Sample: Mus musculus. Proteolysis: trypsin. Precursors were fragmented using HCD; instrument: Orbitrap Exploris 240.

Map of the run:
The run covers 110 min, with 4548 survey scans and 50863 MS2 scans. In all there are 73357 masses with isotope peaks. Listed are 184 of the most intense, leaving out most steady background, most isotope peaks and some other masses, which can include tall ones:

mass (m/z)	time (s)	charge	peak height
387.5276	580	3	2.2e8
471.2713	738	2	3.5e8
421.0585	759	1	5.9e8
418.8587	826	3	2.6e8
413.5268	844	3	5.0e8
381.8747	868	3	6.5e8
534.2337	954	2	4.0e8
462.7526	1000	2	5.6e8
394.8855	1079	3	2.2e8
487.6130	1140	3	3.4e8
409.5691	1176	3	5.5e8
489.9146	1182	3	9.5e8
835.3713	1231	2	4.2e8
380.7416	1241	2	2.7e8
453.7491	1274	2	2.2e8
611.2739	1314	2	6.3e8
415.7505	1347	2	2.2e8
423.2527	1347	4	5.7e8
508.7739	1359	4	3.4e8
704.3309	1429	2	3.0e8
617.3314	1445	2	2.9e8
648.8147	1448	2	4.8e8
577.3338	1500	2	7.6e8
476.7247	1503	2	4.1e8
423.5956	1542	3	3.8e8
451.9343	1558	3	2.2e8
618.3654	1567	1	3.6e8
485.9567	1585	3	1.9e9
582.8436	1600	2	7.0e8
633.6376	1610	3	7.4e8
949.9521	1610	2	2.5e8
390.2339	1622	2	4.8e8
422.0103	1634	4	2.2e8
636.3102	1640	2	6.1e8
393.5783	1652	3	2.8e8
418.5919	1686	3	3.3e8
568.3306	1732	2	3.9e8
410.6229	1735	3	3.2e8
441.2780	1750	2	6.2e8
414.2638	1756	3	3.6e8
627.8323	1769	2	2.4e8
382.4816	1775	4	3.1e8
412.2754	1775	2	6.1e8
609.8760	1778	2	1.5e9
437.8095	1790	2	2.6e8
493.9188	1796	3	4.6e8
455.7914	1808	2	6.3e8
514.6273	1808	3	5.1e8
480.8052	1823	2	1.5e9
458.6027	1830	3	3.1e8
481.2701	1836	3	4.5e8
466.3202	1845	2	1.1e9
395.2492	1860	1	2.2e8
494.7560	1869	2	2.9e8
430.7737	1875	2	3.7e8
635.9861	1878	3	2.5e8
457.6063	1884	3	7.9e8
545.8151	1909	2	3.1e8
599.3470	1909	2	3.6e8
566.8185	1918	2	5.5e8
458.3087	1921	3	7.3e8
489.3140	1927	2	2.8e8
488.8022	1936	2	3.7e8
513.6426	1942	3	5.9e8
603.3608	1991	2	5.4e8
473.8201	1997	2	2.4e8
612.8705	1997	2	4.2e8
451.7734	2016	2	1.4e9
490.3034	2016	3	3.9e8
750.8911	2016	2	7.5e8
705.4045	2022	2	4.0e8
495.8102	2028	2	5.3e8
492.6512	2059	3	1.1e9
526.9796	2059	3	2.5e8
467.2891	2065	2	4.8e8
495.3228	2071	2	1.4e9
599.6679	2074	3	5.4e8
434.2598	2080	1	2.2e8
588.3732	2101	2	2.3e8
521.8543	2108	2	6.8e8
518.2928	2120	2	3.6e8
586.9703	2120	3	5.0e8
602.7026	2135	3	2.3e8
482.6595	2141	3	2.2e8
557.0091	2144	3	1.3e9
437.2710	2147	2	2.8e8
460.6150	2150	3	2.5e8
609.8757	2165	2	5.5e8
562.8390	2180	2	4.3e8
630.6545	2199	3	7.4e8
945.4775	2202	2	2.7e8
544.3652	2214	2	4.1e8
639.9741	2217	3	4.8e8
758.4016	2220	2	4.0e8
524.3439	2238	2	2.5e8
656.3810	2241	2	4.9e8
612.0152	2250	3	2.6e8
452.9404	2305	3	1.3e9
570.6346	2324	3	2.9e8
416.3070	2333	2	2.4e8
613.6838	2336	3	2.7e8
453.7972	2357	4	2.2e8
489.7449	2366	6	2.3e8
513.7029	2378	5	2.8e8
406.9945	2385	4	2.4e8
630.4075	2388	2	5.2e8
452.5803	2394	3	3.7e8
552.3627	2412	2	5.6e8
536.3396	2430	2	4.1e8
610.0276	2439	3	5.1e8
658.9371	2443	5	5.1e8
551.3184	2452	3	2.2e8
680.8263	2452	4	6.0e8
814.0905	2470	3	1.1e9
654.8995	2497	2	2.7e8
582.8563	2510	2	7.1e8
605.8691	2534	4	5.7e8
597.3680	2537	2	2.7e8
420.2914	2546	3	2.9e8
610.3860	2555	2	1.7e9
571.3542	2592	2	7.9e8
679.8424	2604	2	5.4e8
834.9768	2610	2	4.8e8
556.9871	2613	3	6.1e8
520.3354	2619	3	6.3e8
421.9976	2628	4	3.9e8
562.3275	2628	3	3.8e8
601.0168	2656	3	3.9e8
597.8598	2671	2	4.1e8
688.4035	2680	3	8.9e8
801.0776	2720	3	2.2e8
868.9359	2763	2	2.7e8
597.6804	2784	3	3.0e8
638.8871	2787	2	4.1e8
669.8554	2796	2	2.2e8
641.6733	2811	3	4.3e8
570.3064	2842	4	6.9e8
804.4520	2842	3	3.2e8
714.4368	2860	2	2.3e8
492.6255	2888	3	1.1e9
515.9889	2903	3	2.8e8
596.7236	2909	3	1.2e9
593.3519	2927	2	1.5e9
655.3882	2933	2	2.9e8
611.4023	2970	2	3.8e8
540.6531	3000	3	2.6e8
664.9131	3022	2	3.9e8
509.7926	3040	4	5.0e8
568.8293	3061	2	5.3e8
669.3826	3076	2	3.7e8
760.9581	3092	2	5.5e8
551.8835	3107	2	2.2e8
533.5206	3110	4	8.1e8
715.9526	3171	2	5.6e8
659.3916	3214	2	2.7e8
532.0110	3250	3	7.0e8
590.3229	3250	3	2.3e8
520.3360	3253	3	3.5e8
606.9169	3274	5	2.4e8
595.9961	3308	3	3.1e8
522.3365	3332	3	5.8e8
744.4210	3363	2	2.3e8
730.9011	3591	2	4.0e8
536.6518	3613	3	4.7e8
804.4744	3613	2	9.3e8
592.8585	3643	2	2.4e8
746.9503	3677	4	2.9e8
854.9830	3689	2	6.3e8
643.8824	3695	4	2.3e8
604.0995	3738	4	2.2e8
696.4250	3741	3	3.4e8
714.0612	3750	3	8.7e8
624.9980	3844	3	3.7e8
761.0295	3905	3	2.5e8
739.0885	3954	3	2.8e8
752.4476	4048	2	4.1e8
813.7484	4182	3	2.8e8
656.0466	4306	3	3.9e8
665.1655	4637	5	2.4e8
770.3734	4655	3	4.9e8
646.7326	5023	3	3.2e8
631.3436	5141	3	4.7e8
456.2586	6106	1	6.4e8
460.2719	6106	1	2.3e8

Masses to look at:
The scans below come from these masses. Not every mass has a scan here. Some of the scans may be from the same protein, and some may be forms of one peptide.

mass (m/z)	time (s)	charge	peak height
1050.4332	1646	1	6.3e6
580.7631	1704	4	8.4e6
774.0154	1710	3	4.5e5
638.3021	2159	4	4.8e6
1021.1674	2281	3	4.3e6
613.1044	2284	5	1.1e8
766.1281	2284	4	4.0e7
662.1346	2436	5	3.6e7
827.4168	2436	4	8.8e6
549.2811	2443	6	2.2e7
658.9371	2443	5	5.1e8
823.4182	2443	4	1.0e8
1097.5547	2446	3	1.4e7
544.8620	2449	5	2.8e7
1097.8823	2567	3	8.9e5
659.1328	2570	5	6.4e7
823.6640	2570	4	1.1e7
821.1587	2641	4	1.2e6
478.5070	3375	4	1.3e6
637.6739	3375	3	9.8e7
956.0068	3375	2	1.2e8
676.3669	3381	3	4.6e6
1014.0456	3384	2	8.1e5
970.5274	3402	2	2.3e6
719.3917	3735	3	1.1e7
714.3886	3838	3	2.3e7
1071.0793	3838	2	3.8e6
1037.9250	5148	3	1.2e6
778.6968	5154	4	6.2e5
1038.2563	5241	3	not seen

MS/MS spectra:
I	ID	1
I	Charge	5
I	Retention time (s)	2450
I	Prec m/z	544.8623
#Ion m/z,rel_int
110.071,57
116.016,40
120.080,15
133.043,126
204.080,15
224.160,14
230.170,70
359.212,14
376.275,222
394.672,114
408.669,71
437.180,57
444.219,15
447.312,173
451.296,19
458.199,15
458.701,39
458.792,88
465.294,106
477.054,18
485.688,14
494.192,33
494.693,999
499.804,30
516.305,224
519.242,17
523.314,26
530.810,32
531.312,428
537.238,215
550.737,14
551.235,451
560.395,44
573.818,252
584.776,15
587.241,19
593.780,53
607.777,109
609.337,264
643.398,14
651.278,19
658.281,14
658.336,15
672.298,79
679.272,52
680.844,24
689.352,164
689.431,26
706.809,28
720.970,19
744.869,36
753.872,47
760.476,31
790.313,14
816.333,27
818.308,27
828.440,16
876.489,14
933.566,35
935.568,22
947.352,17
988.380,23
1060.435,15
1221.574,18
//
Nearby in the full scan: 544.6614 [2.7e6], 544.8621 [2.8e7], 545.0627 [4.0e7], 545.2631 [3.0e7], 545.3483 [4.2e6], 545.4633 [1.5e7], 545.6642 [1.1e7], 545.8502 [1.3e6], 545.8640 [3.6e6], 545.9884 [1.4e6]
Ranking: {"[+229.1629]-EC[+57.0215]C[+57.0215]HGDLLEC[+57.0215]ADDRAELAK[+229.1629]": "99%"}
Protein: Albumin (Alb, P07724)
Annotation:
494.693,b6++
551.235,b7++
609.337,y9++
573.818,y8++
516.305,y7++
376.275,y1
447.312,y2
689.352,y10++
133.043,imm(C(cam))
607.777,b8++
458.792,y6++
672.298,b9++
408.669,b4++
230.170,tag ion
110.071,imm(H)
437.180,b5++
679.272,b3
753.872,y11++
560.395,y3
744.869,y11-H2O++
760.476,y5
816.333,b4
680.844,y10-NH3++
988.380,b6
720.970,b16+++
651.278,a3
519.242,b2
458.199,internal-ADDR
485.688,b6-H2O++
359.212,b1
224.160,y2++

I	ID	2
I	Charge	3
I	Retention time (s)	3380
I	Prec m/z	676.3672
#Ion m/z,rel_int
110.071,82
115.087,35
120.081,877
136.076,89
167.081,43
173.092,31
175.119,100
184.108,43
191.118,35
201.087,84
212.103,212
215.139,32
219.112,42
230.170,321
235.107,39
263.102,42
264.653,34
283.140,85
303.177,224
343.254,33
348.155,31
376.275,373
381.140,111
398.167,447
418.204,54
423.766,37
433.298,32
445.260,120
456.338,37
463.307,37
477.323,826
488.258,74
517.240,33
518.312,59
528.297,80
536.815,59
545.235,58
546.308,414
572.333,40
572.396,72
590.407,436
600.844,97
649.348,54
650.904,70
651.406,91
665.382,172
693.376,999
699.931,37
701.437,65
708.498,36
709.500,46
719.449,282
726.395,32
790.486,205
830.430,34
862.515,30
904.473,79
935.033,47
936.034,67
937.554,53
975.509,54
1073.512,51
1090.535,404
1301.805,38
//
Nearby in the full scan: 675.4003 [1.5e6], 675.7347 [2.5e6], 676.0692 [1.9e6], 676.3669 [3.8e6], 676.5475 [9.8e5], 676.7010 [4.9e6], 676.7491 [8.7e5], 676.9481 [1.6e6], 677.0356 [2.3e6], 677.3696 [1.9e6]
Ranking: {"[+229.1629]-SQTFPNADFAEITK[+229.1629]": "99%"}
Protein: Albumin (Alb, P07724)
Annotation:
693.376,b4
120.081,imm(F)
477.323,y2
398.167,internal-PNAD
590.407,y3
546.308,b3
1090.535,b8
376.275,y1
230.170,tag ion
719.449,y4
212.103,internal-PN
790.486,y5
665.382,a4
445.260,b2
283.140,internal-PNA
201.087,internal-AE
528.297,b3-H2O
904.473,b6
572.396,y3-H2O
701.437,y4-H2O
518.312,a3
545.235,internal-PNADF
975.509,b7
937.554,y6
1073.512,b8-NH3
184.108,internal-PN-CO
219.112,internal-FA
263.102,internal-DF
235.107,internal-DF-CO
191.118,internal-FA-CO
215.139,internal-IT
173.092,internal-AE-CO
348.155,internal-FAE

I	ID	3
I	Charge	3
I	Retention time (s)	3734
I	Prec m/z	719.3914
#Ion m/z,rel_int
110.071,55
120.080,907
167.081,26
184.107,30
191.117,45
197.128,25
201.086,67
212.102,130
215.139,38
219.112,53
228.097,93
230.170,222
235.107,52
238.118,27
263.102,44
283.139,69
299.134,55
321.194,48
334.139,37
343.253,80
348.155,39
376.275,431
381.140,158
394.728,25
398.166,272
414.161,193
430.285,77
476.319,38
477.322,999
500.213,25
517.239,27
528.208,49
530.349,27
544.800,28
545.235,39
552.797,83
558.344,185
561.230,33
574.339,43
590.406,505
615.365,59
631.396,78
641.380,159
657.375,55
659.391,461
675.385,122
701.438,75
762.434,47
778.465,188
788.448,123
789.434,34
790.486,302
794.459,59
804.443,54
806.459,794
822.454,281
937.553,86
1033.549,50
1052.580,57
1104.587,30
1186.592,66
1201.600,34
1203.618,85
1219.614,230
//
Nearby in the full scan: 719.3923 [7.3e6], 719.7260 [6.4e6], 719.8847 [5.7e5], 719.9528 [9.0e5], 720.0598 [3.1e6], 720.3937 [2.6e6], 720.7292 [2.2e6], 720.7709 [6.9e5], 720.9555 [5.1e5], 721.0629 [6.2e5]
Compared with scan 2, this peptide measures about 129.07 Da heavier. Shared peaks include scan 2's y1, y2, y3, y5 and y6. Shifted by that mass: scan 2's b6 to 1033.549 (b7 here), b7 to 1104.587 (b8 here), b8 to 1219.614 (b9 here).
Ranking: {"[+229.1629]-LSQTFP[+15.9949]NADFAEITK[+229.1629]": "75%"}
Protein: Albumin (Alb, P07724), if the peptide is right
Annotation:
477.322,y2
120.080,imm(F)
806.459,b5
590.406,y3
659.391,b4
376.275,y1
790.486,y5
1219.614,b9
230.170,tag ion
414.161,internal-P[+15.9949]NAD
778.465,a5
558.344,b3
641.380,b4-H2O
788.448,b5-H2O
228.097,internal-P[+15.9949]N
937.553,y6
343.253,b1
631.396,a4
430.285,b2
701.438,y4-H2O
201.086,internal-AE
1052.580,y7
299.134,internal-P[+15.9949]NA
219.112,internal-FA
235.107,internal-DF-CO
1033.549,b7
191.117,internal-FA-CO
263.102,internal-DF
348.155,internal-FAE
215.139,internal-IT
334.139,internal-ADF
1201.600,b9-H2O
789.434,b5-NH3
561.230,internal-P[+15.9949]NADF
1104.587,b8
530.349,a3
197.128,internal-IT-H2O

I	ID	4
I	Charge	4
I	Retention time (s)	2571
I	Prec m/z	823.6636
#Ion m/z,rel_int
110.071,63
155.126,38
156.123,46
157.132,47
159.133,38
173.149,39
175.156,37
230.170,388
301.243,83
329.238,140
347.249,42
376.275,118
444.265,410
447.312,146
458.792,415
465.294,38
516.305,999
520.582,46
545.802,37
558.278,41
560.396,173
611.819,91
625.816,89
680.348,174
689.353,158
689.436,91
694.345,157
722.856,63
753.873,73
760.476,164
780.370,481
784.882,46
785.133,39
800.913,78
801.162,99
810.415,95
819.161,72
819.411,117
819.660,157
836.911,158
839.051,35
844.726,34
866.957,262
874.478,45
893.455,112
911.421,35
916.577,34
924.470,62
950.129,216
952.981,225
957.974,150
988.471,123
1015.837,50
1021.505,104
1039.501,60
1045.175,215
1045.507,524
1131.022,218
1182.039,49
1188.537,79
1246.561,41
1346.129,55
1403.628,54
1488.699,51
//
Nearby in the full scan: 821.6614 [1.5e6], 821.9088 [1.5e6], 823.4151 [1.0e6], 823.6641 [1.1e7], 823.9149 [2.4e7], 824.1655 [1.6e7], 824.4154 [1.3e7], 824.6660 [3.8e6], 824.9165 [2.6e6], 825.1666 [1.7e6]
Relative to scan 1, this peptide measures about 571.35 Da heavier. Shared peaks include scan 1's y1, y2, y3, y5, y6++, y7++, y10++ and y11++. Shifted by that mass, divided by the ion's charge: that scan's b4++ to 694.345 (b7++ here), b5++ to 722.856 (b8++ here), b6++ to 780.370 (b9++ here), b7++ to 836.911 (b10++ here), b8++ to 893.455 (b11++ here).
Ranking: {"[+229.1629]-VN[+0.9840]K[+229.1629]EC[+57.0215]C[+57.0215]HGDLLEC[+57.0215]ADDRAELAK[+229.1629]": "99%"}
Protein: Albumin (Alb, P07724)
Annotation:
516.305,y7++
780.370,b9++
458.792,y6++
444.265,b2
230.170,tag ion
866.957,y13++
952.981,y15++
1131.022,b15++
950.129,y20+++
680.348,y10-H2O++
560.396,y3
760.476,y5
689.353,y10++
836.911,b10++
819.660,p-NH3++++ isotope
694.345,b7++
957.974,b12++
447.312,y2
329.238,b1
988.471,y21+++
376.275,y1
819.411,p-NH3++++
893.455,b11++
1021.505,y16++
810.415,y12++
689.436,y4
625.816,b6++
301.243,a1
1188.537,b16++
753.873,y11++
819.161,p-H2O++++
110.071,imm(H)
722.856,b8++
924.470,y14++
520.582,b9+++
558.278,b10+++
545.802,b5++
911.421,b19+++
916.577,y6
844.726,b17+++

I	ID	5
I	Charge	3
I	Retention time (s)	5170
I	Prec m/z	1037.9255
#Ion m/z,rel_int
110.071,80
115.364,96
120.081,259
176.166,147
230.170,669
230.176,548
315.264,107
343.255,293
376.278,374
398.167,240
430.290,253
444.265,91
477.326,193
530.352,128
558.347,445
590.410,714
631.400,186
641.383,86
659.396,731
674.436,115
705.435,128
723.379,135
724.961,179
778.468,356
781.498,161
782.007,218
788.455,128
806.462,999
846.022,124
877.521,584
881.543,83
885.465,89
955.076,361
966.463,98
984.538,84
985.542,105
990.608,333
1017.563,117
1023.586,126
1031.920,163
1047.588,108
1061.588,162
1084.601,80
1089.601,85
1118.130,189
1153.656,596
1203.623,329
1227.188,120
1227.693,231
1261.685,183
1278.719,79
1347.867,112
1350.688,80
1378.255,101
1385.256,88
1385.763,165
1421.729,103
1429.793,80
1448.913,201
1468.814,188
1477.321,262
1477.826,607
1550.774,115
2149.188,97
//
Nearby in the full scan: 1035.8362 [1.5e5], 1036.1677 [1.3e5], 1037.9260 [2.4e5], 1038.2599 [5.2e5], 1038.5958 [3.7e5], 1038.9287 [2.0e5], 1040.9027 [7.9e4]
Against scan 2, this peptide measures about 1084.67 Da heavier. Recurring here: that scan's y1, y2 and y3.
Ranking: {"[+229.1629]-LSQTFPNADFAEITK[+229.1629]LATDLTK[+229.1629]": "99%"}
Protein: Albumin (Alb, P07724)
Annotation:
806.462,b5
659.396,b4
590.410,y3
230.170,tag ion
1153.656,b17++
877.521,y6
558.347,b3
376.278,y1
955.076,y13++
778.468,a5
990.608,y7
1203.623,b9
343.255,b1
120.081,imm(F)
430.290,b2
398.167,internal-PNAD
1227.693,y18++ isotope
1448.913,y9
477.326,y2
1118.130,b16++
631.400,a4
1261.685,b19++
724.961,y9++
1385.763,y21++ isotope
1031.920,p-H2O+++
1061.588,b15++
781.498,y10++
530.352,a3
788.455,b5-H2O
705.435,y4
846.022,y11++
1227.188,y18++
1017.563,b7
1550.774,b12
674.436,y8++
1347.867,y8
315.264,a1
1421.729,b11
1385.256,y21++
641.383,b4-H2O
881.543,y12++
1350.688,b10

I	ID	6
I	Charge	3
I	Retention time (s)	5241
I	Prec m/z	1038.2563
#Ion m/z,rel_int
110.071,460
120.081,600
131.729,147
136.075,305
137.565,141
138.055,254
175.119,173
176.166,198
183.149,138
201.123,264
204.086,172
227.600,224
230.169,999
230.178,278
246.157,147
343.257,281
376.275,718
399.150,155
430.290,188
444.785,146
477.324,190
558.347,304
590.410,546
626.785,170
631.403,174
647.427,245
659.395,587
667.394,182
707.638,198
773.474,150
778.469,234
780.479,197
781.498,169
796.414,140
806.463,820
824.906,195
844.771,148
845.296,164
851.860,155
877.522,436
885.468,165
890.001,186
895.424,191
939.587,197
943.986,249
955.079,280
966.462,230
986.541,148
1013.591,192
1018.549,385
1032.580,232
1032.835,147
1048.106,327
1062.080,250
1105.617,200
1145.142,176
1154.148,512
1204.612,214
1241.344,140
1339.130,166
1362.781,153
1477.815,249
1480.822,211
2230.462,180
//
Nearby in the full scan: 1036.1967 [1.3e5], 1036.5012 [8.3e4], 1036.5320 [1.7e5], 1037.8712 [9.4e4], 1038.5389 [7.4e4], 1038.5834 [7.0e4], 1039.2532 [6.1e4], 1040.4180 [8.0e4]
Against scan 5, the neutral mass is about 0.99 Da heavier. The peaks in common include scan 5's b4, b5, y1, y2, y3, y6, y10++ and y13++. Moved by the same mass, divided by the ion's charge: scan 5's b7 to 1018.549, b9 to 1204.612, b15++ to 1062.080, b17++ to 1154.148.
Ranking: {"[+229.1629]-LSQTFPN[+0.9840]ADFAEITK[+229.1629]LATDLTK[+229.1629]": "90%"}
Protein: Albumin (Alb, P07724)
Annotation:
806.463,b5
376.275,y1
120.081,imm(F)
659.395,b4
590.410,y3
1154.148,b17++
877.522,y6
1018.549,b7
1048.106,y15++
558.347,b3
343.257,b1
955.079,y13++
1062.080,b15++
778.469,a5
1032.580,p-NH3+++
1204.612,b9
1105.617,y16++
477.324,y2
430.290,b2
1145.142,b17-H2O++
631.403,a4
781.498,y10++
399.150,internal-PN[+0.9840]AD

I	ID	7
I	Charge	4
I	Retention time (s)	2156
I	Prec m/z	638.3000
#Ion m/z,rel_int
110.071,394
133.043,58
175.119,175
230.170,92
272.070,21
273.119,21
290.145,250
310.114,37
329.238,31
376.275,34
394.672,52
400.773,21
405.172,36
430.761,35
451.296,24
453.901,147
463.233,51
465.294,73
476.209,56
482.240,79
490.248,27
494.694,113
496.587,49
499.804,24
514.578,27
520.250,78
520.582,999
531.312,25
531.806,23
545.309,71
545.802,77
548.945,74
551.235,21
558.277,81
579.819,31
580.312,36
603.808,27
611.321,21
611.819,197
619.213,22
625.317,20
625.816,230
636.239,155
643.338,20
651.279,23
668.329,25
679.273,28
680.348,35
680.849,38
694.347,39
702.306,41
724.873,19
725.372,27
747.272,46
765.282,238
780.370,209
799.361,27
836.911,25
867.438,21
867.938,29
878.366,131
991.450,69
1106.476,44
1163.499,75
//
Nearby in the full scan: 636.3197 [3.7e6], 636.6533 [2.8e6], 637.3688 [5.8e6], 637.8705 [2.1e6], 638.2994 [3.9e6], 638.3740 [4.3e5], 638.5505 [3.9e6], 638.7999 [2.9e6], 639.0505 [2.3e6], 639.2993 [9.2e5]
Ranking: {"[+229.1629]-VN[+0.9840]K[+229.1629]EC[+57.0215]C[+57.0215]HGDLLEC[+57.0215]ADDR": "25%"}
Protein: Albumin (Alb, P07724), if the peptide is right
Annotation:
520.582,b9+++
110.071,imm(H)
290.145,y2
765.282,y6
625.816,b6++
780.370,b9++
175.119,y1
636.239,y5
878.366,y7
230.170,tag ion
558.277,b10+++
482.240,b8+++
545.802,b5++
1163.499,y10
991.450,y8
133.043,imm(C(cam))
476.209,y4
463.233,b7+++
747.272,y6-H2O
1106.476,y9
694.347,b7++
310.114,internal-HGD
405.172,y3
329.238,b1
836.911,b10++
619.213,y5-NH3
273.119,y2-NH3

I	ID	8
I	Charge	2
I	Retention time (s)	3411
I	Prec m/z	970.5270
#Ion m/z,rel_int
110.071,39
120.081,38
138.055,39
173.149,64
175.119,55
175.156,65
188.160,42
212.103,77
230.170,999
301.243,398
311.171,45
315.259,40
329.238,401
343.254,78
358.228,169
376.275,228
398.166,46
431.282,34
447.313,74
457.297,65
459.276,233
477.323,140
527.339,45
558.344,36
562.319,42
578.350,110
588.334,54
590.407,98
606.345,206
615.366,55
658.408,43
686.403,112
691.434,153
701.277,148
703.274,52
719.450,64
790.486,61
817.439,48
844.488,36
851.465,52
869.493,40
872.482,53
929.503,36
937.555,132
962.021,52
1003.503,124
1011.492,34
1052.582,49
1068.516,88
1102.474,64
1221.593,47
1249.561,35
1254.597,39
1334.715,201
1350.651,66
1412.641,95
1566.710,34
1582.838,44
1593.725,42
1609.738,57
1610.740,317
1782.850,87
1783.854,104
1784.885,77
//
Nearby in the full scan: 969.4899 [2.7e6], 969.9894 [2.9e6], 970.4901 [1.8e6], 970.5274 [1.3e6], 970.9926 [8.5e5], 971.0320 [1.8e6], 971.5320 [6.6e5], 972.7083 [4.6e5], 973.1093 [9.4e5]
Against scan 2, the neutral mass is about 87.04 Da lighter. Recurring here: scan 2's y1, y2, y3, y4, y5 and y6. Moved by the same mass: scan 2's b2 to 358.228 (b1 here), b3 to 459.276 (b2 here), b4 to 606.345 (b3 here), b6 to 817.439 (b5 here), b8 to 1003.503 (b7 here).
Ranking: {"[+229.1629]-QTFPNADFAEITK[+229.1629]": "99%"}
Protein: Albumin (Alb, P07724)
Annotation:
230.170,tag ion
459.276,b2
376.275,y1
606.345,b3
1334.715,y10
358.228,b1
477.323,y2
937.555,y6
1003.503,b7
578.350,a3
590.407,y3
1350.651,b10
719.450,y4
790.486,y5
588.334,b3-H2O
962.021,p-NH3++
1052.582,y7
817.439,b5
398.166,internal-PNAD
1582.838,y12
120.081,imm(F)
431.282,a2

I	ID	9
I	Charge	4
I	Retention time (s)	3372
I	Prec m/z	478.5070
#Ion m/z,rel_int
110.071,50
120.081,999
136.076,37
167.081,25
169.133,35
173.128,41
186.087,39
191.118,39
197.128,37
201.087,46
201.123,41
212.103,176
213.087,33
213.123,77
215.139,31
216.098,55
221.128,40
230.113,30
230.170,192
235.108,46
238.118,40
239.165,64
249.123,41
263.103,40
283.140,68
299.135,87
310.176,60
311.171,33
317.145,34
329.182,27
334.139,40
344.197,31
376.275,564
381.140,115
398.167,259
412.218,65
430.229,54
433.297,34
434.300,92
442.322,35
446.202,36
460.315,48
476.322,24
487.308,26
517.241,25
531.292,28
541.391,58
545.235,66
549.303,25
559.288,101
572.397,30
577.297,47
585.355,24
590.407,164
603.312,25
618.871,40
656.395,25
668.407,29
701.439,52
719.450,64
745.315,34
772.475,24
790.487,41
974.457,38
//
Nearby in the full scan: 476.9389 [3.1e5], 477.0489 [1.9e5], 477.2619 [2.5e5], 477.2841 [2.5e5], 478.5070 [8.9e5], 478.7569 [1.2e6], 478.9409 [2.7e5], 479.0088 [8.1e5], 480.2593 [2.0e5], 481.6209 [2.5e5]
Against scan 8, the neutral mass is about 29.04 Da lighter. The peaks in common include scan 8's y1, y3, y4 and y5. Moved by the same mass: scan 8's b1 to 329.182 (b3 here), b2 to 430.229 (b4 here), b3 to 577.297 (b5 here), b7 to 974.457 (b9 here).
Ranking: {"LSQTFPNADFAEITK[+229.1629]": "99%"}
Protein: Albumin (Alb, P07724)
Annotation:
120.081,imm(F)
376.275,y1
398.167,internal-PNAD
230.170,tag ion
212.103,internal-PN
590.407,y3
559.288,b5-H2O
299.135,internal-SQT-H2O
283.140,internal-PNA
545.235,internal-PNADF
412.218,b4-H2O
239.165,y2++
719.450,y4
216.098,internal-SQ
430.229,b4
701.439,y4-H2O
577.297,b5
235.108,internal-DF-CO
201.087,internal-AE
790.487,y5
173.128,a2
201.123,b2
249.123,internal-TF
263.103,internal-DF
221.128,internal-TF-CO
334.139,internal-ADF
186.087,internal-NA
974.457,b9
197.128,internal-IT-H2O
317.145,internal-SQT
311.171,b3-H2O
215.139,internal-IT
230.113,internal-QT
572.397,y3-H2O
329.182,b3
549.303,a5
772.475,y5-H2O

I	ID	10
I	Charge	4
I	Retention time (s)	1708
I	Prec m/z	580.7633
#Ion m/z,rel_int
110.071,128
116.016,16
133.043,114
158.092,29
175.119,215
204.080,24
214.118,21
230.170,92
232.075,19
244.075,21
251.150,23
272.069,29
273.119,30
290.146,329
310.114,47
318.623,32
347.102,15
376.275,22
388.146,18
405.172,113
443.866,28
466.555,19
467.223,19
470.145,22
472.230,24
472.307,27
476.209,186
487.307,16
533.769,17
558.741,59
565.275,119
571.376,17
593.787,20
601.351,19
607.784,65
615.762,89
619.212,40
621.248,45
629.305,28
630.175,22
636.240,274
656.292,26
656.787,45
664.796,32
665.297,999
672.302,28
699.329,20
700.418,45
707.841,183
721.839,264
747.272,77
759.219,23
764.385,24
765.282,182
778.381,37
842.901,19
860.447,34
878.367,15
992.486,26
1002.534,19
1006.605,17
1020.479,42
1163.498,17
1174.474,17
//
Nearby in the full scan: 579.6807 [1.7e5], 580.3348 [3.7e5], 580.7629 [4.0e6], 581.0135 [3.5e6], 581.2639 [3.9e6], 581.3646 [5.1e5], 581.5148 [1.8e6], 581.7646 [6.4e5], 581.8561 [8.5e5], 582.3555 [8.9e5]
Ranking: {"VNK[+229.1629]EC[+57.0215]C[+57.0215]HGDLLEC[+57.0215]ADDR": "99%"}
Protein: Albumin (Alb, P07724)
Annotation:
665.297,b9++
290.146,y2
636.240,y5
721.839,b10++
175.119,y1
476.209,y4
765.282,y6
110.071,imm(H)
133.043,imm(C(cam))
405.172,y3
230.170,tag ion
747.272,y6-H2O
607.784,b8++
310.114,internal-HGD
700.418,b4
656.787,b9-NH3++
1020.479,b6
619.212,y5-NH3
778.381,b11++
860.447,b5
318.623,y5++
273.119,y2-NH3
158.092,y1-NH3
443.866,b9+++
472.307,internal-NK[+229.1629]
656.292,b9-H2O++
992.486,a6
204.080,internal-C[+57.0215]A-CO
470.145,internal-C[+57.0215]HGD
214.118,b2
601.351,internal-NK[+229.1629]E
842.901,b12++
232.075,internal-C[+57.0215]A
388.146,y3-NH3
1163.498,y10
571.376,b3
487.307,internal-K[+229.1629]E
347.102,internal-C[+57.0215]AD
878.367,y7

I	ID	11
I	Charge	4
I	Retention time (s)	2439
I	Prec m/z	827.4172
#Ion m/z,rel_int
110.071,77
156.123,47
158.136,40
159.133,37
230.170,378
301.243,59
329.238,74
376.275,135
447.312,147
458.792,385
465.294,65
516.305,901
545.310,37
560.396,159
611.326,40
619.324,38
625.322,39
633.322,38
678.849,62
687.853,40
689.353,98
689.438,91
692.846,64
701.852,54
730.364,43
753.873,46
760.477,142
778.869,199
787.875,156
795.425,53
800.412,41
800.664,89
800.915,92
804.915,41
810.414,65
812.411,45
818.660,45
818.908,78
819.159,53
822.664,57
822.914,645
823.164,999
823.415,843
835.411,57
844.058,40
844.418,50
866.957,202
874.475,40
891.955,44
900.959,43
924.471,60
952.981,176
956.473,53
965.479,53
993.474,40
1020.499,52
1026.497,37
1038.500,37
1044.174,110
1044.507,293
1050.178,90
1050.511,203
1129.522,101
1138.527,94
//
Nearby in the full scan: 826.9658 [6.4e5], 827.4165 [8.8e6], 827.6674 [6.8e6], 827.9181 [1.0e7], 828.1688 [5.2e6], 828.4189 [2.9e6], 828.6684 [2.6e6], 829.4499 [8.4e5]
Relative to scan 4, the neutral mass is about 15.01 Da heavier. Recurring here: that scan's y6++, y7++, y10++, y11++, y12++, y13++, y14++ and y15++. Moved by the same mass, divided by the ion's charge: that scan's b7++ to 701.852, b8++ to 730.364, b9++ to 787.875, b10++ to 844.418, b11++ to 900.959.
Ranking: {"[+229.1629]-VNK[+229.1629]EC[+57.0215]C[+57.0215]H[+15.9949]GDLLEC[+57.0215]ADDRAELAK[+229.1629]": "90%"}
Protein: Albumin (Alb, P07724)
Annotation:
823.164,p-NH3++++
516.305,y7++
823.415,p-NH3++++ isotope
822.914,p-H2O++++
458.792,y6++
230.170,tag ion
866.957,y13++
778.869,b9-H2O++
952.981,y15++
560.396,y3
787.875,b9++
447.312,y2
760.477,y5
376.275,y1
1129.522,b15-H2O++
689.353,y10++
1138.527,b15++
689.438,y4
110.071,imm(H)
329.238,b1
465.294,b4++
810.414,y12++
692.846,b7-H2O++
924.471,y14++
301.243,a1
835.411,b10-H2O++
701.852,b7++
956.473,b12-H2O++
965.479,b12++
1020.499,y16-H2O++
844.418,b10++
753.873,y11++
891.955,b11-H2O++
730.364,b8++
900.959,b11++
993.474,y21+++
625.322,b6++
545.310,b5++

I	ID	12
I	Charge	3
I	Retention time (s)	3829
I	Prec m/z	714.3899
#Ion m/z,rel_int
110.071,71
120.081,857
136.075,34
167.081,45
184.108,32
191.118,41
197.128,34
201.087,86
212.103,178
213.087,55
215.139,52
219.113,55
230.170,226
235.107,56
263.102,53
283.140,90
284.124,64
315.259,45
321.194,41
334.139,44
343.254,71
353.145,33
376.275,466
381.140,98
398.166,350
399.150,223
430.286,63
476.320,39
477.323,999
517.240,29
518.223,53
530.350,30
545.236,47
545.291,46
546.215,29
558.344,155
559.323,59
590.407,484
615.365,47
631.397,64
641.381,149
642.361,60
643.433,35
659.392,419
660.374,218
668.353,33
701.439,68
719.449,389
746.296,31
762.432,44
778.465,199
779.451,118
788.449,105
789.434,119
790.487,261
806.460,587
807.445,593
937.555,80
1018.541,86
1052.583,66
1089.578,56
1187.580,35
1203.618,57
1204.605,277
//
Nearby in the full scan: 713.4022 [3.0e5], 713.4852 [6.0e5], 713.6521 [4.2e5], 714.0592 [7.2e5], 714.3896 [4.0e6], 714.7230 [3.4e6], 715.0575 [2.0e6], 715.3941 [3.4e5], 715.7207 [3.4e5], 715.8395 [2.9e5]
Relative to scan 9, this peptide measures about 230.15 Da heavier. Recurring here: scan 9's y1, y3, y4 and y5. Shifted by that mass: that scan's b9 to 1204.605.
Ranking: {"[+229.1629]-LSQTFPN[+0.9840]ADFAEITK[+229.1629]": "95%"}
Protein: Albumin (Alb, P07724)
Annotation:
477.323,y2
120.081,imm(F)
806.460,b5
590.407,y3
376.275,y1
659.392,b4
719.449,y4
1204.605,b9
790.487,y5
230.170,tag ion
399.150,internal-PN[+0.9840]AD
778.465,a5
558.344,b3
641.381,b4-H2O
789.434,b5-NH3
788.449,b5-H2O
1018.541,b7
201.087,internal-AE
937.555,y6
343.254,b1
701.439,y4-H2O
1052.583,y7
631.397,a4
284.124,internal-PN[+0.9840]A
430.286,b2
642.361,b4-NH3
235.107,internal-DF-CO
1089.578,b8
219.113,internal-FA
213.087,internal-PN[+0.9840]
263.102,internal-DF
215.139,internal-IT
315.259,a1
334.139,internal-ADF
191.118,internal-FA-CO
1187.580,b9-NH3
197.128,internal-IT-H2O
668.353,y10++
530.350,a3
546.215,internal-PN[+0.9840]ADF

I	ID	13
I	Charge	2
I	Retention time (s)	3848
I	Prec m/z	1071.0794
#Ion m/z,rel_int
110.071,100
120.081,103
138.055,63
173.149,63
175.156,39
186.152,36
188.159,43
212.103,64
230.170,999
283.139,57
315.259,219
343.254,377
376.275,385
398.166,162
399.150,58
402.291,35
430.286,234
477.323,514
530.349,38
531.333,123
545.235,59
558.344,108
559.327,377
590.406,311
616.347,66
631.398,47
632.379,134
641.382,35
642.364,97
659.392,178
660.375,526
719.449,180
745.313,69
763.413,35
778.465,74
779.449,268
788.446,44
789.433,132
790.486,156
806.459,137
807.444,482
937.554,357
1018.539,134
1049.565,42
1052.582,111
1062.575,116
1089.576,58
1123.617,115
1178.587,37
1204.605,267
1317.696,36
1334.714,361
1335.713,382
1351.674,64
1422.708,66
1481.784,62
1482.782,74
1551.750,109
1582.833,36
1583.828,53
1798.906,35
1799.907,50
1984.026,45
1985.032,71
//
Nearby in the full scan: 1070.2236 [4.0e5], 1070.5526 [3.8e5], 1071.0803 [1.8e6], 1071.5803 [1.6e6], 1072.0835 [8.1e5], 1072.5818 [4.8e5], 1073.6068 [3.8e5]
The same neutral mass as scan 12, at another charge and at about the same time. A modification may sit on another residue here, which would move the fragments between the two sites. The peaks in common include scan 12's b9, y1, y2, y3, y4, y5, y6 and y7.
Ranking: {"[+229.1629]-LSQ[+0.9840]TFPNADFAEITK[+229.1629]": "90%", "[+229.1629]-LSQTFPN[+0.9840]ADFAEITK[+229.1629]": "5%"}
Protein: Albumin (Alb, P07724)
Annotation, taking the likeliest candidate:
230.170,tag ion
660.375,b4
477.323,y2
807.444,b5
376.275,y1
1335.713,y10 isotope
343.254,b1
559.327,b3
1334.714,y10
937.554,y6
590.406,y3
779.449,a5
1204.605,b9
430.286,b2
315.259,a1
719.449,y4
398.166,internal-PNAD
790.486,y5
632.379,a4
1018.539,b7
789.433,b5-H2O
531.333,a3
1123.617,y8
1052.582,y7
1551.750,b12
120.081,imm(F)
642.364,b4-H2O
1482.782,y11 isotope
1422.708,b11
212.103,internal-PN
1351.674,b10
1481.784,y11
545.235,internal-PNADF
1089.576,b8
283.139,internal-PNA
1583.828,y12 isotope
1799.907,y14 isotope
1582.833,y12
1317.696,y10-NH3
402.291,a2
1798.906,y14

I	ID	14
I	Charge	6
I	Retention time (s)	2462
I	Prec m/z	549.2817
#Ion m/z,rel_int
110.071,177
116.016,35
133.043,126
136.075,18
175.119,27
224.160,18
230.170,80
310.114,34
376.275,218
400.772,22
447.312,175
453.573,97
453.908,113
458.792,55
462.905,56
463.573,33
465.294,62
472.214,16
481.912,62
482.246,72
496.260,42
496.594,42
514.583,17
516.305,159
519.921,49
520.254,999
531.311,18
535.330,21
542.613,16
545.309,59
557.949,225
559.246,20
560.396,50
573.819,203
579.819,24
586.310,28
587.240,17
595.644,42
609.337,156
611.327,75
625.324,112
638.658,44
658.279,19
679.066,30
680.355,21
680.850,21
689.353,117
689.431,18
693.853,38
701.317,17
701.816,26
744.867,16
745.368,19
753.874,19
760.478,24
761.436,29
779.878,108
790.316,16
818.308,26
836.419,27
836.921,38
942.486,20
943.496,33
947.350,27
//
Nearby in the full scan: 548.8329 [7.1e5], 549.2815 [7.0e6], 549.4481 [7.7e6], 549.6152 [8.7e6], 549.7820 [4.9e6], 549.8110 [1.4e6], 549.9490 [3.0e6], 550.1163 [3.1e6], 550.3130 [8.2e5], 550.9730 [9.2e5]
Relative to scan 4, the neutral mass is about 0.98 Da lighter. The peaks in common include that scan's y1, y2, y3, y5, y6++, y7++, y10++ and y11++. Shifted by that mass, divided by the ion's charge: that scan's b5++ to 545.309, b6++ to 625.324, b7++ to 693.853, b9++ to 779.878, b9+++ to 520.254.
Ranking: {"[+229.1629]-VNK[+229.1629]EC[+57.0215]C[+57.0215]HGDLLEC[+57.0215]ADDRAELAK[+229.1629]": "99%"}
Protein: Albumin (Alb, P07724)
Annotation:
520.254,b9+++
557.949,b10+++
376.275,y1
573.819,y8++
110.071,imm(H)
447.312,y2
516.305,y7++
609.337,y9++
133.043,imm(C(cam))
689.353,y10++
625.324,b6++
779.878,b9++
230.170,tag ion
482.246,b8+++ isotope
481.912,b8+++
465.294,b4++
545.309,b5++
462.905,b7+++
458.792,y6++
560.396,y3
638.658,b12+++
595.644,b11+++
836.921,b10++ isotope
693.853,b7++
310.114,internal-HGD
836.419,b10++
760.478,y5
400.772,b3++
745.368,y11-H2O++ isotope
753.874,y11++
224.160,y2++
472.214,internal-DRAE
744.867,y11-H2O++

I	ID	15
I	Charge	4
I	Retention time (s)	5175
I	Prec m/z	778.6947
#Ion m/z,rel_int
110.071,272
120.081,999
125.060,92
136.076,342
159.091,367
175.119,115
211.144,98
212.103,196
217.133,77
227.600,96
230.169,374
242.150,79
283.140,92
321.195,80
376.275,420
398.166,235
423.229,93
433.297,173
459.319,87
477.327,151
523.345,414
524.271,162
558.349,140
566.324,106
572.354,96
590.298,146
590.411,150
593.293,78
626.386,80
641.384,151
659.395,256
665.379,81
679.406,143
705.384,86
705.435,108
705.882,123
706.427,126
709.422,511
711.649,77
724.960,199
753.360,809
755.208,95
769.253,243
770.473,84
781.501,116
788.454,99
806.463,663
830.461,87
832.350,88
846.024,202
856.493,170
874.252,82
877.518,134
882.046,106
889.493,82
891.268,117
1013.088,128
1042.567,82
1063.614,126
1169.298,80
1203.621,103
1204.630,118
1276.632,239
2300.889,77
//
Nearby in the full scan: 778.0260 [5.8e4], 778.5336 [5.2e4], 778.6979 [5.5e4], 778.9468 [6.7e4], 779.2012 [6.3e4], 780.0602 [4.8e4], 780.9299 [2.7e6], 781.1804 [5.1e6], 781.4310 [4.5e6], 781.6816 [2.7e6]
Same neutral mass as scan 5, at another charge and at about the same time. The peaks in common include that scan's y1, y2, y3, y4, y6, y9++, y10++ and y11++.
Ranking: {"[+229.1629]-LSQTFPNADFAEITK[+229.1629]LATDLTK[+229.1629]": "99%"}
Protein: Albumin (Alb, P07724)
Annotation:
120.081,imm(F)
806.463,b5
376.275,y1
230.169,tag ion
659.395,b4
398.166,internal-PNAD
846.024,y11++
724.960,y9++
641.384,b4-H2O
477.327,y2
590.411,y3
558.349,b3
877.518,y6
1204.630,b9 isotope
781.501,y10++
705.435,y4
1203.621,b9
788.454,b5-H2O
283.140,internal-PNA
459.319,y2-H2O

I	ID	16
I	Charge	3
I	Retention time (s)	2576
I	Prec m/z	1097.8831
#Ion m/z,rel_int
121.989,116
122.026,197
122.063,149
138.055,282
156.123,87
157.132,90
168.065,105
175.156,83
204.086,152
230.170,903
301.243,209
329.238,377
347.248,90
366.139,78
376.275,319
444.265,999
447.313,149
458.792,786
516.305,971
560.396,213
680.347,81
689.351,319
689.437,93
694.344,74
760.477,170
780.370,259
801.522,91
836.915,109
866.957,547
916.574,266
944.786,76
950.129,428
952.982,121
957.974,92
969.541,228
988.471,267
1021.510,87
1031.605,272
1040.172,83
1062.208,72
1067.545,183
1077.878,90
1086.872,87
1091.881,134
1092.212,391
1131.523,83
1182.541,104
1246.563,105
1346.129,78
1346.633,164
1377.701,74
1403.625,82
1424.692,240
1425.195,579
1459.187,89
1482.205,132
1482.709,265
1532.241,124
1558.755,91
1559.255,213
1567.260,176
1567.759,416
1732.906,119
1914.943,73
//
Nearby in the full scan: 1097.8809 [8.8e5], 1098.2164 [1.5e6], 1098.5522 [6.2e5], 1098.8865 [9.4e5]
The same neutral mass as scan 4, at another charge and at about the same time. The peaks in common include scan 4's y6++, y7++, y10++, y13++, y15++, y16++, y20+++ and y21+++.
Ranking: {"[+229.1629]-VN[+0.9840]K[+229.1629]EC[+57.0215]C[+57.0215]HGDLLEC[+57.0215]ADDRAELAK[+229.1629]": "99%"}
Protein: Albumin (Alb, P07724)
Annotation:
444.265,b2
516.305,y7++
230.170,tag ion
458.792,y6++
1425.195,y20++ isotope
866.957,y13++
950.129,y20+++
1092.212,p-NH3+++
329.238,b1
689.351,y10++
376.275,y1
1031.605,y7
988.471,y21+++
916.574,y6
1482.709,y21++ isotope
780.370,b9++
1424.692,y20++
560.396,y3
301.243,a1
760.477,y5
447.313,y2
1091.881,p-H2O+++
1482.205,y21++
952.982,y15++
1732.906,y13
836.915,b10++
689.437,y4
957.974,b12++
801.522,b3
1021.510,y16++
680.347,y10-H2O++
1377.701,y10
694.344,b7++
1914.943,b12

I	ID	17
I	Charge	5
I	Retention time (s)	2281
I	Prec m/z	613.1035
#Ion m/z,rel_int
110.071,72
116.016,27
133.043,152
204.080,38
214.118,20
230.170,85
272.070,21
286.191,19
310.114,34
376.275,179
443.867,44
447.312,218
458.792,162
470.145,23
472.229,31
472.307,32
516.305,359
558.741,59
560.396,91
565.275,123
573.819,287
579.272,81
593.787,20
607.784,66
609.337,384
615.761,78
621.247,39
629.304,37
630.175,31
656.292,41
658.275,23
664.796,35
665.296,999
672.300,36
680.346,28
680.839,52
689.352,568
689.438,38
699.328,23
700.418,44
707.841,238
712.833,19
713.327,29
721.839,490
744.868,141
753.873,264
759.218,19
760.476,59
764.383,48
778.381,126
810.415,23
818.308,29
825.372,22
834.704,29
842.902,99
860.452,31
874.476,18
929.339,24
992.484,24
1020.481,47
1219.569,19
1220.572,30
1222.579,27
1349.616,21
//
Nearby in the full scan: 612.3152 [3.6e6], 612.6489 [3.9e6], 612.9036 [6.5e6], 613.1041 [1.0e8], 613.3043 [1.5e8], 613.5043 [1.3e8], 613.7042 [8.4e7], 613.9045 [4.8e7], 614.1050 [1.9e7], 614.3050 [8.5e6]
Relative to scan 14, the neutral mass is about 229.17 Da lighter. The peaks in common include that scan's y3, y5, y6++, y7++, y8++, y9++, y10++ and y11++. Moved by the same mass, divided by the ion's charge: that scan's b3++ to 286.191, b7++ to 579.272, b9++ to 665.296, b9+++ to 443.867, b10++ to 721.839.
Ranking: {"VNK[+229.1629]EC[+57.0215]C[+57.0215]HGDLLEC[+57.0215]ADDRAELAK[+229.1629]": "99%"}
Protein: Albumin (Alb, P07724)
Annotation:
665.296,b9++
689.352,y10++
721.839,b10++
609.337,y9++
516.305,y7++
573.819,y8++
753.873,y11++
447.312,y2
376.275,y1
458.792,y6++
133.043,imm(C(cam))
744.868,y11-H2O++
778.381,b11++
842.902,b12++
560.396,y3
230.170,tag ion
579.272,b7++
110.071,imm(H)
607.784,b8++
760.476,y5
680.839,y10-NH3++
1020.481,b6
700.418,b4
443.867,b9+++
656.292,b9-H2O++
689.438,y4
310.114,internal-HGD
472.307,internal-NK[+229.1629]
860.452,b5
713.327,b10-NH3++
834.704,b19+++
680.346,y10-H2O++
992.484,a6
810.415,y12++
470.145,internal-C[+57.0215]HGD
214.118,b2
712.833,b10-H2O++
286.191,b3++

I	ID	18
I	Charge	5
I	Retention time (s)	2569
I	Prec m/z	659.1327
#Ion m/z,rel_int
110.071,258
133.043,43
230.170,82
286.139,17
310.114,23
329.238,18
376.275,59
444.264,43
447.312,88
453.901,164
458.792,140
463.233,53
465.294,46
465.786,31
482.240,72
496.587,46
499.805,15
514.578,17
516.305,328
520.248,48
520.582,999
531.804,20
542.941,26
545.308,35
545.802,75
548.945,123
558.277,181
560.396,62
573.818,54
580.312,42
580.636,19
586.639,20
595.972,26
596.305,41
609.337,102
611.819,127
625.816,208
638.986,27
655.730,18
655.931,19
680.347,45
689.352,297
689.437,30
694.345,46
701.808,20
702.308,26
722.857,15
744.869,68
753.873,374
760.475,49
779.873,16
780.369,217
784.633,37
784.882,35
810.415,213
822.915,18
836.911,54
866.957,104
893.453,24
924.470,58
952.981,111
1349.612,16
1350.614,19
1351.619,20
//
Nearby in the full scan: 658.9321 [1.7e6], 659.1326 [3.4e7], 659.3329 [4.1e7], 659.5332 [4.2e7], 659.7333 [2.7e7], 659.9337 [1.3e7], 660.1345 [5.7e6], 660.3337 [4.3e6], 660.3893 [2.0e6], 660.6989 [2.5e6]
The same neutral mass as scan 16, at another charge and at about the same time. The peaks in common include scan 16's y3, y4, y5, y6++, y7++, y10++, y13++ and y15++.
Ranking: {"[+229.1629]-VN[+0.9840]K[+229.1629]EC[+57.0215]C[+57.0215]HGDLLEC[+57.0215]ADDRAELAK[+229.1629]": "99%"}
Protein: Albumin (Alb, P07724)
Annotation:
520.582,b9+++
753.873,y11++
516.305,y7++
689.352,y10++
110.071,imm(H)
780.369,b9++
810.415,y12++
625.816,b6++
558.277,b10+++
458.792,y6++
952.981,y15++
866.957,y13++
609.337,y9++
447.312,y2
230.170,tag ion
545.802,b5++
482.240,b8+++
744.869,y11-H2O++
560.396,y3
376.275,y1
924.470,y14++
836.911,b10++
573.818,y8++
463.233,b7+++
760.475,y5
694.345,b7++
680.347,y10-H2O++
133.043,imm(C(cam))
444.264,b2
596.305,b11+++ isotope
465.786,b4++
689.437,y4
638.986,b12+++
595.972,b11+++
893.453,b11++
310.114,internal-HGD
655.931,p-NH3^5 isotope
329.238,b1
655.730,p-NH3^5
286.139,internal-GDL
722.857,b8++

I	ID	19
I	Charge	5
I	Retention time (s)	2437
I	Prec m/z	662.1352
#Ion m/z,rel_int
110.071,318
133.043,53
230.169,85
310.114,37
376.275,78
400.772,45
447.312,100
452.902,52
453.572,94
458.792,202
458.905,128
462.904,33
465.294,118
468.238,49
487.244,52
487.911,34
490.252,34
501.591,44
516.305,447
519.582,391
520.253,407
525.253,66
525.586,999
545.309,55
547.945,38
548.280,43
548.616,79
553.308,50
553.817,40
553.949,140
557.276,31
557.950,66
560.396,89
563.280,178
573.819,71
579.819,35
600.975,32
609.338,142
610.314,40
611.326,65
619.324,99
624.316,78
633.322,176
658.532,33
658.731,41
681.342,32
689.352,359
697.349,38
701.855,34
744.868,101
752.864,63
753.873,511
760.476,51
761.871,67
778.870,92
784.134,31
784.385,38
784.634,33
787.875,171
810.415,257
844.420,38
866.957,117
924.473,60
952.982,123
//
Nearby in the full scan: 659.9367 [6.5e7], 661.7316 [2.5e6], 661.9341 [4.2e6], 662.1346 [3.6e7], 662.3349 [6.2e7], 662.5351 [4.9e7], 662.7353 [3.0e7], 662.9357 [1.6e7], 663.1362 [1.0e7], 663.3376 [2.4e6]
Same neutral mass as scan 11, in a different charge state and at about the same time. Recurring here: scan 11's y6++, y7++, y10++, y11++, y12++, y13++, y14++ and y15++.
Ranking: {"[+229.1629]-VNK[+229.1629]EC[+57.0215]C[+57.0215]H[+15.9949]GDLLEC[+57.0215]ADDRAELAK[+229.1629]": "75%"}
Protein: Albumin (Alb, P07724), if the peptide is right
Annotation:
525.586,b9+++
753.873,y11++
516.305,y7++
689.352,y10++
110.071,imm(H)
810.415,y12++
458.792,y6++
563.280,b10+++
787.875,b9++
609.338,y9++
952.982,y15++
465.294,b4++
866.957,y13++
744.868,y11-H2O++
447.312,y2
778.870,b9-H2O++
560.396,y3
230.169,tag ion
376.275,y1
573.819,y8++
924.473,y14++
545.309,b5++
133.043,imm(C(cam))
487.244,b8+++
760.476,y5
468.238,b7+++
400.772,b3++
658.731,p-NH3^5
844.420,b10++
701.855,b7++
658.532,p-H2O^5
600.975,b11+++

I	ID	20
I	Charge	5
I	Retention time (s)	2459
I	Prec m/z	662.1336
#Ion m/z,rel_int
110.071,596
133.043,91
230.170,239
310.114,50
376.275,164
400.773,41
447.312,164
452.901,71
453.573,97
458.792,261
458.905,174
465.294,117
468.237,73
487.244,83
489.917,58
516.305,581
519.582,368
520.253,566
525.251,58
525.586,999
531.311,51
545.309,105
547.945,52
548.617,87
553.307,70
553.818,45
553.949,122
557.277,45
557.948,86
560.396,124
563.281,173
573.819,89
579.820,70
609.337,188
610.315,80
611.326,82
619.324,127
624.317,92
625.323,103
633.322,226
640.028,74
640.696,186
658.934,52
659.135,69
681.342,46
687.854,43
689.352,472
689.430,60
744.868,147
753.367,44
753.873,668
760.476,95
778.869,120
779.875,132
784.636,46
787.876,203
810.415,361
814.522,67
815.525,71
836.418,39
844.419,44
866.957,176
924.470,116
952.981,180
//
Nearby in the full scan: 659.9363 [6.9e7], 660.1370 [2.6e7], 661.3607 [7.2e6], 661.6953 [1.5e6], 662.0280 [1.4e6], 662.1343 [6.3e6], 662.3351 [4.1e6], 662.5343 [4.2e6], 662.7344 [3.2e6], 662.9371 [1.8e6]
Same neutral mass as scan 11, in a different charge state and at about the same time. Recurring here: scan 11's y6++, y7++, y10++, y11++, y12++, y13++, y14++ and y15++.
Ranking: {"[+229.1629]-VNK[+229.1629]EC[+57.0215]C[+57.0215]H[+15.9949]GDLLEC[+57.0215]ADDRAELAK[+229.1629]": "75%"}
Protein: Albumin (Alb, P07724), if the peptide is right
Annotation:
525.586,b9+++
753.873,y11++
110.071,imm(H)
516.305,y7++
689.352,y10++
810.415,y12++
458.792,y6++
230.170,tag ion
787.876,b9++
609.337,y9++
952.981,y15++
866.957,y13++
563.281,b10+++
376.275,y1
447.312,y2
744.868,y11-H2O++
560.396,y3
778.869,b9-H2O++
465.294,b4++
924.470,y14++
545.309,b5++
625.323,b6++
760.476,y5
133.043,imm(C(cam))
573.819,y8++
487.244,b8+++
468.237,b7+++
844.419,b10++
400.773,b3++

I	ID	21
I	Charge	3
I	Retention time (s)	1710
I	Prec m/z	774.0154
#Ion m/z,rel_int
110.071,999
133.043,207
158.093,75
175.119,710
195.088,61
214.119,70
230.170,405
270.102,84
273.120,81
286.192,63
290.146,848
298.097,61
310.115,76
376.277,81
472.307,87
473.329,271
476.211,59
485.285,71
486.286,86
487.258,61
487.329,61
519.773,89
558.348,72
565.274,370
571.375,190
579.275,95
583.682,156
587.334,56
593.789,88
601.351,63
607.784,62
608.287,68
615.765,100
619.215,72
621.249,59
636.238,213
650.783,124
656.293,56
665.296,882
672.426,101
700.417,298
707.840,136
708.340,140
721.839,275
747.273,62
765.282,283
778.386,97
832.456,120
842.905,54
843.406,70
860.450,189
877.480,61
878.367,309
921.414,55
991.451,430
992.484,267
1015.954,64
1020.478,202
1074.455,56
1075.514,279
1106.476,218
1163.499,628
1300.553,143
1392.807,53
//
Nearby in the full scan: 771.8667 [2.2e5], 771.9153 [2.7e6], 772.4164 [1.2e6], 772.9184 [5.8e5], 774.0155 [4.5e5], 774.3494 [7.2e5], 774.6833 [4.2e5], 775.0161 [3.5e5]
Same neutral mass as scan 10, in a different charge state and at about the same time. Shared peaks include that scan's b12++, y1, y2, y4, y5, y6, y7 and y10.
Ranking: {"VNK[+229.1629]EC[+57.0215]C[+57.0215]HGDLLEC[+57.0215]ADDR": "99%"}
Protein: Albumin (Alb, P07724)
Annotation:
110.071,imm(H)
665.296,b9++
290.146,y2
175.119,y1
1163.499,y10
991.451,y8
230.170,tag ion
878.367,y7
700.417,b4
765.282,y6
721.839,b10++
992.484,a6
1106.476,y9
636.238,y5
133.043,imm(C(cam))
1020.478,b6
571.375,b3
860.450,b5
1300.553,y11
650.783,y11++
832.456,a5
672.426,a4
778.386,b11++
579.275,b7++
472.307,internal-NK[+229.1629]
270.102,internal-C[+57.0215]H-CO
273.120,y2-NH3
310.115,internal-HGD
158.093,y1-NH3
619.215,y5-NH3
214.119,b2
843.406,b12++ isotope
608.287,b8++ isotope
1015.954,b15++
286.192,b3++
601.351,internal-NK[+229.1629]E
747.273,y6-H2O
607.784,b8++
298.097,internal-C[+57.0215]H
195.088,internal-HG
476.211,y4
656.293,b9-H2O++
842.905,b12++

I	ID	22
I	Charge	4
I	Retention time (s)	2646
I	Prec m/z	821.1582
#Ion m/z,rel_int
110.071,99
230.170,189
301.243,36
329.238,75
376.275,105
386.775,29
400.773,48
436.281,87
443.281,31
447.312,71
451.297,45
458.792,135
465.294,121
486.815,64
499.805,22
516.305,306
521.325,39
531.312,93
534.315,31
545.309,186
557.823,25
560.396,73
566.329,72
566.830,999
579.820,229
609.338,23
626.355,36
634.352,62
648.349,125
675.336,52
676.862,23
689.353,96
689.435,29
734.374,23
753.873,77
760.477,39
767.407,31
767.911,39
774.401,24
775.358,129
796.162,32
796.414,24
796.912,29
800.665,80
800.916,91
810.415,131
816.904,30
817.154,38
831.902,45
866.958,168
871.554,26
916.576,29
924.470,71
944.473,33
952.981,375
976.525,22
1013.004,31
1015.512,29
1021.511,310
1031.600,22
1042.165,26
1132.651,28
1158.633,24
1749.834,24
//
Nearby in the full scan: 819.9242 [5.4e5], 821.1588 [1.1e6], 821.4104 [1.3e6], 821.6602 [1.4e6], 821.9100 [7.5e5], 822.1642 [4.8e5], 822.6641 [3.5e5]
Relative to scan 14, the neutral mass is about 9.04 Da lighter. The peaks in common include scan 14's y2, y3, y5, y6++, y7++, y9++, y10++ and y11++. Moved by the same mass, divided by the ion's charge: scan 14's b9++ to 775.358, b10++ to 831.902.
Ranking: {"[+229.1629]-VNK[+229.1629]EC[+47.9847]C[+57.0215]HGDLLEC[+57.0215]ADDRAELAK[+229.1629]": "90%"}
Protein: Albumin (Alb, P07724)
Annotation:
1021.511,y16++
516.305,y7++
230.170,tag ion
866.958,y13++
458.792,y6++
810.415,y12++
775.358,b9++
465.294,b4++
376.275,y1
110.071,imm(H)
689.353,y10++
753.873,y11++
329.238,b1
560.396,y3
447.312,y2
924.470,y14++
400.773,b3++
831.902,b10++
760.477,y5
817.154,p-NH3++++ isotope
301.243,a1
944.473,y15-NH3++
443.281,b2
1013.004,y16-NH3++
816.904,p-NH3++++
689.435,y4
916.576,y6
609.338,y9++
1031.600,y7

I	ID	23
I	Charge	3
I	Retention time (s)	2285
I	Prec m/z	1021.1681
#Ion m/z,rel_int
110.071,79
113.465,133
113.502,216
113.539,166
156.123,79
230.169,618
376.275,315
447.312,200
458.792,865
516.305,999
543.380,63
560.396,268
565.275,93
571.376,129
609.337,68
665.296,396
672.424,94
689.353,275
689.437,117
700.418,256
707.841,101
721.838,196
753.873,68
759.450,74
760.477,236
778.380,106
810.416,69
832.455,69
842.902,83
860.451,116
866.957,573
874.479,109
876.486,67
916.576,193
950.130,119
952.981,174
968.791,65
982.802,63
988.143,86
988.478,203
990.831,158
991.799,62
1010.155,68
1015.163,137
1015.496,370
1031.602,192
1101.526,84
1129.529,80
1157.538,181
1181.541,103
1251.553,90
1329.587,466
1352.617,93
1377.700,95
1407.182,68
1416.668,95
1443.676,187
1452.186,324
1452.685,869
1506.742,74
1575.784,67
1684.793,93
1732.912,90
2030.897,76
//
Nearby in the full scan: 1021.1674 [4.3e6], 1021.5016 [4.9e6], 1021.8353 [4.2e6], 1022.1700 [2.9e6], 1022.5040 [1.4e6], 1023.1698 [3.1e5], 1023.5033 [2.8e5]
Same neutral mass as scan 17, at another charge and at about the same time. Shared peaks include that scan's y4, y5, y6++, y7++, y9++, y10++, y11++ and y12++.
Ranking: {"VNK[+229.1629]EC[+57.0215]C[+57.0215]HGDLLEC[+57.0215]ADDRAELAK[+229.1629]": "99%"}
Protein: Albumin (Alb, P07724)
Annotation:
516.305,y7++
458.792,y6++
230.169,tag ion
866.957,y13++
1329.587,b9
665.296,b9++
1015.496,p-NH3+++
376.275,y1
689.353,y10++
560.396,y3
700.418,b4
760.477,y5
988.478,y21+++ isotope
447.312,y2
721.838,b10++
916.576,y6
1031.602,y7
1157.538,b7
952.981,y15++
1015.163,p-H2O+++
571.376,b3
950.130,y20+++
689.437,y4
860.451,b5
778.380,b11++
1181.541,y18++
1377.700,y10
672.424,a4
1684.793,b12
1251.553,b19++
1732.912,y13
988.143,y21+++
1101.526,y17++
842.902,b12++
110.071,imm(H)
2030.897,b15
1506.742,y11
810.416,y12++
832.455,a5
753.873,y11++
609.337,y9++
543.380,a3

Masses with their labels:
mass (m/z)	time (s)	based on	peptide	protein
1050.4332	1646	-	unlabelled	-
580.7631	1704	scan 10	VNK[+229.1629]EC[+57.0215]C[+57.0215]HGDLLEC[+57.0215]ADDR	Alb
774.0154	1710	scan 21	VNK[+229.1629]EC[+57.0215]C[+57.0215]HGDLLEC[+57.0215]ADDR	Alb
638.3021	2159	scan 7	[+229.1629]-VN[+0.9840]K[+229.1629]EC[+57.0215]C[+57.0215]HGDLLEC[+57.0215]ADDR (only a guess)	Alb, if the peptide is right
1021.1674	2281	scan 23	VNK[+229.1629]EC[+57.0215]C[+57.0215]HGDLLEC[+57.0215]ADDRAELAK[+229.1629]	Alb
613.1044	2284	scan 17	VNK[+229.1629]EC[+57.0215]C[+57.0215]HGDLLEC[+57.0215]ADDRAELAK[+229.1629]	Alb
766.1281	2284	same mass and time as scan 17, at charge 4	VNK[+229.1629]EC[+57.0215]C[+57.0215]HGDLLEC[+57.0215]ADDRAELAK[+229.1629]	Alb
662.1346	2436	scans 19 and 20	[+229.1629]-VNK[+229.1629]EC[+57.0215]C[+57.0215]H[+15.9949]GDLLEC[+57.0215]ADDRAELAK[+229.1629] (uncertain)	Alb, if the peptide is right
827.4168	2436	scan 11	[+229.1629]-VNK[+229.1629]EC[+57.0215]C[+57.0215]H[+15.9949]GDLLEC[+57.0215]ADDRAELAK[+229.1629]	Alb
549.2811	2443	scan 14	[+229.1629]-VNK[+229.1629]EC[+57.0215]C[+57.0215]HGDLLEC[+57.0215]ADDRAELAK[+229.1629]	Alb
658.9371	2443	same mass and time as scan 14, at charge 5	[+229.1629]-VNK[+229.1629]EC[+57.0215]C[+57.0215]HGDLLEC[+57.0215]ADDRAELAK[+229.1629]	Alb
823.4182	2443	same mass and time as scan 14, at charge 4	[+229.1629]-VNK[+229.1629]EC[+57.0215]C[+57.0215]HGDLLEC[+57.0215]ADDRAELAK[+229.1629]	Alb
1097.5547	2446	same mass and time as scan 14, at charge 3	[+229.1629]-VNK[+229.1629]EC[+57.0215]C[+57.0215]HGDLLEC[+57.0215]ADDRAELAK[+229.1629]	Alb
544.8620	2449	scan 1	[+229.1629]-EC[+57.0215]C[+57.0215]HGDLLEC[+57.0215]ADDRAELAK[+229.1629]	Alb
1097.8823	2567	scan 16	[+229.1629]-VN[+0.9840]K[+229.1629]EC[+57.0215]C[+57.0215]HGDLLEC[+57.0215]ADDRAELAK[+229.1629]	Alb
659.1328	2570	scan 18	[+229.1629]-VN[+0.9840]K[+229.1629]EC[+57.0215]C[+57.0215]HGDLLEC[+57.0215]ADDRAELAK[+229.1629]	Alb
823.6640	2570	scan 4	[+229.1629]-VN[+0.9840]K[+229.1629]EC[+57.0215]C[+57.0215]HGDLLEC[+57.0215]ADDRAELAK[+229.1629]	Alb
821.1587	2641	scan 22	[+229.1629]-VNK[+229.1629]EC[+47.9847]C[+57.0215]HGDLLEC[+57.0215]ADDRAELAK[+229.1629]	Alb
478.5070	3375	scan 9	LSQTFPNADFAEITK[+229.1629]	Alb
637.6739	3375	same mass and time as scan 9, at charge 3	LSQTFPNADFAEITK[+229.1629]	Alb
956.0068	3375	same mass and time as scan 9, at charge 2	LSQTFPNADFAEITK[+229.1629]	Alb
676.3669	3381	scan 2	[+229.1629]-SQTFPNADFAEITK[+229.1629]	Alb
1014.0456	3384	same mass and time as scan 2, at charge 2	[+229.1629]-SQTFPNADFAEITK[+229.1629]	Alb
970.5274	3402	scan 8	[+229.1629]-QTFPNADFAEITK[+229.1629]	Alb
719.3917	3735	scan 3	[+229.1629]-LSQTFP[+15.9949]NADFAEITK[+229.1629] (uncertain)	Alb, if the peptide is right
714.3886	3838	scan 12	[+229.1629]-LSQTFPN[+0.9840]ADFAEITK[+229.1629]	Alb
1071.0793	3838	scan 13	[+229.1629]-LSQ[+0.9840]TFPNADFAEITK[+229.1629] (site uncertain)	Alb
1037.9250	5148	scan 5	[+229.1629]-LSQTFPNADFAEITK[+229.1629]LATDLTK[+229.1629]	Alb
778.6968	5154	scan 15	[+229.1629]-LSQTFPNADFAEITK[+229.1629]LATDLTK[+229.1629]	Alb
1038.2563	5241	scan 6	[+229.1629]-LSQTFPN[+0.9840]ADFAEITK[+229.1629]LATDLTK[+229.1629]	Alb

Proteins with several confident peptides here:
- Scans 1, 2, 4, 5, 6, 8, 9, 10, 11, 12, 13, 14, 15, 16, 17, 18, 21, 22 and 23: 7 peptides of Albumin (Alb, P07724). These scans cover residues 243-286 of its 608 residues. Scans 3, 7, 19 and 20 may belong here too.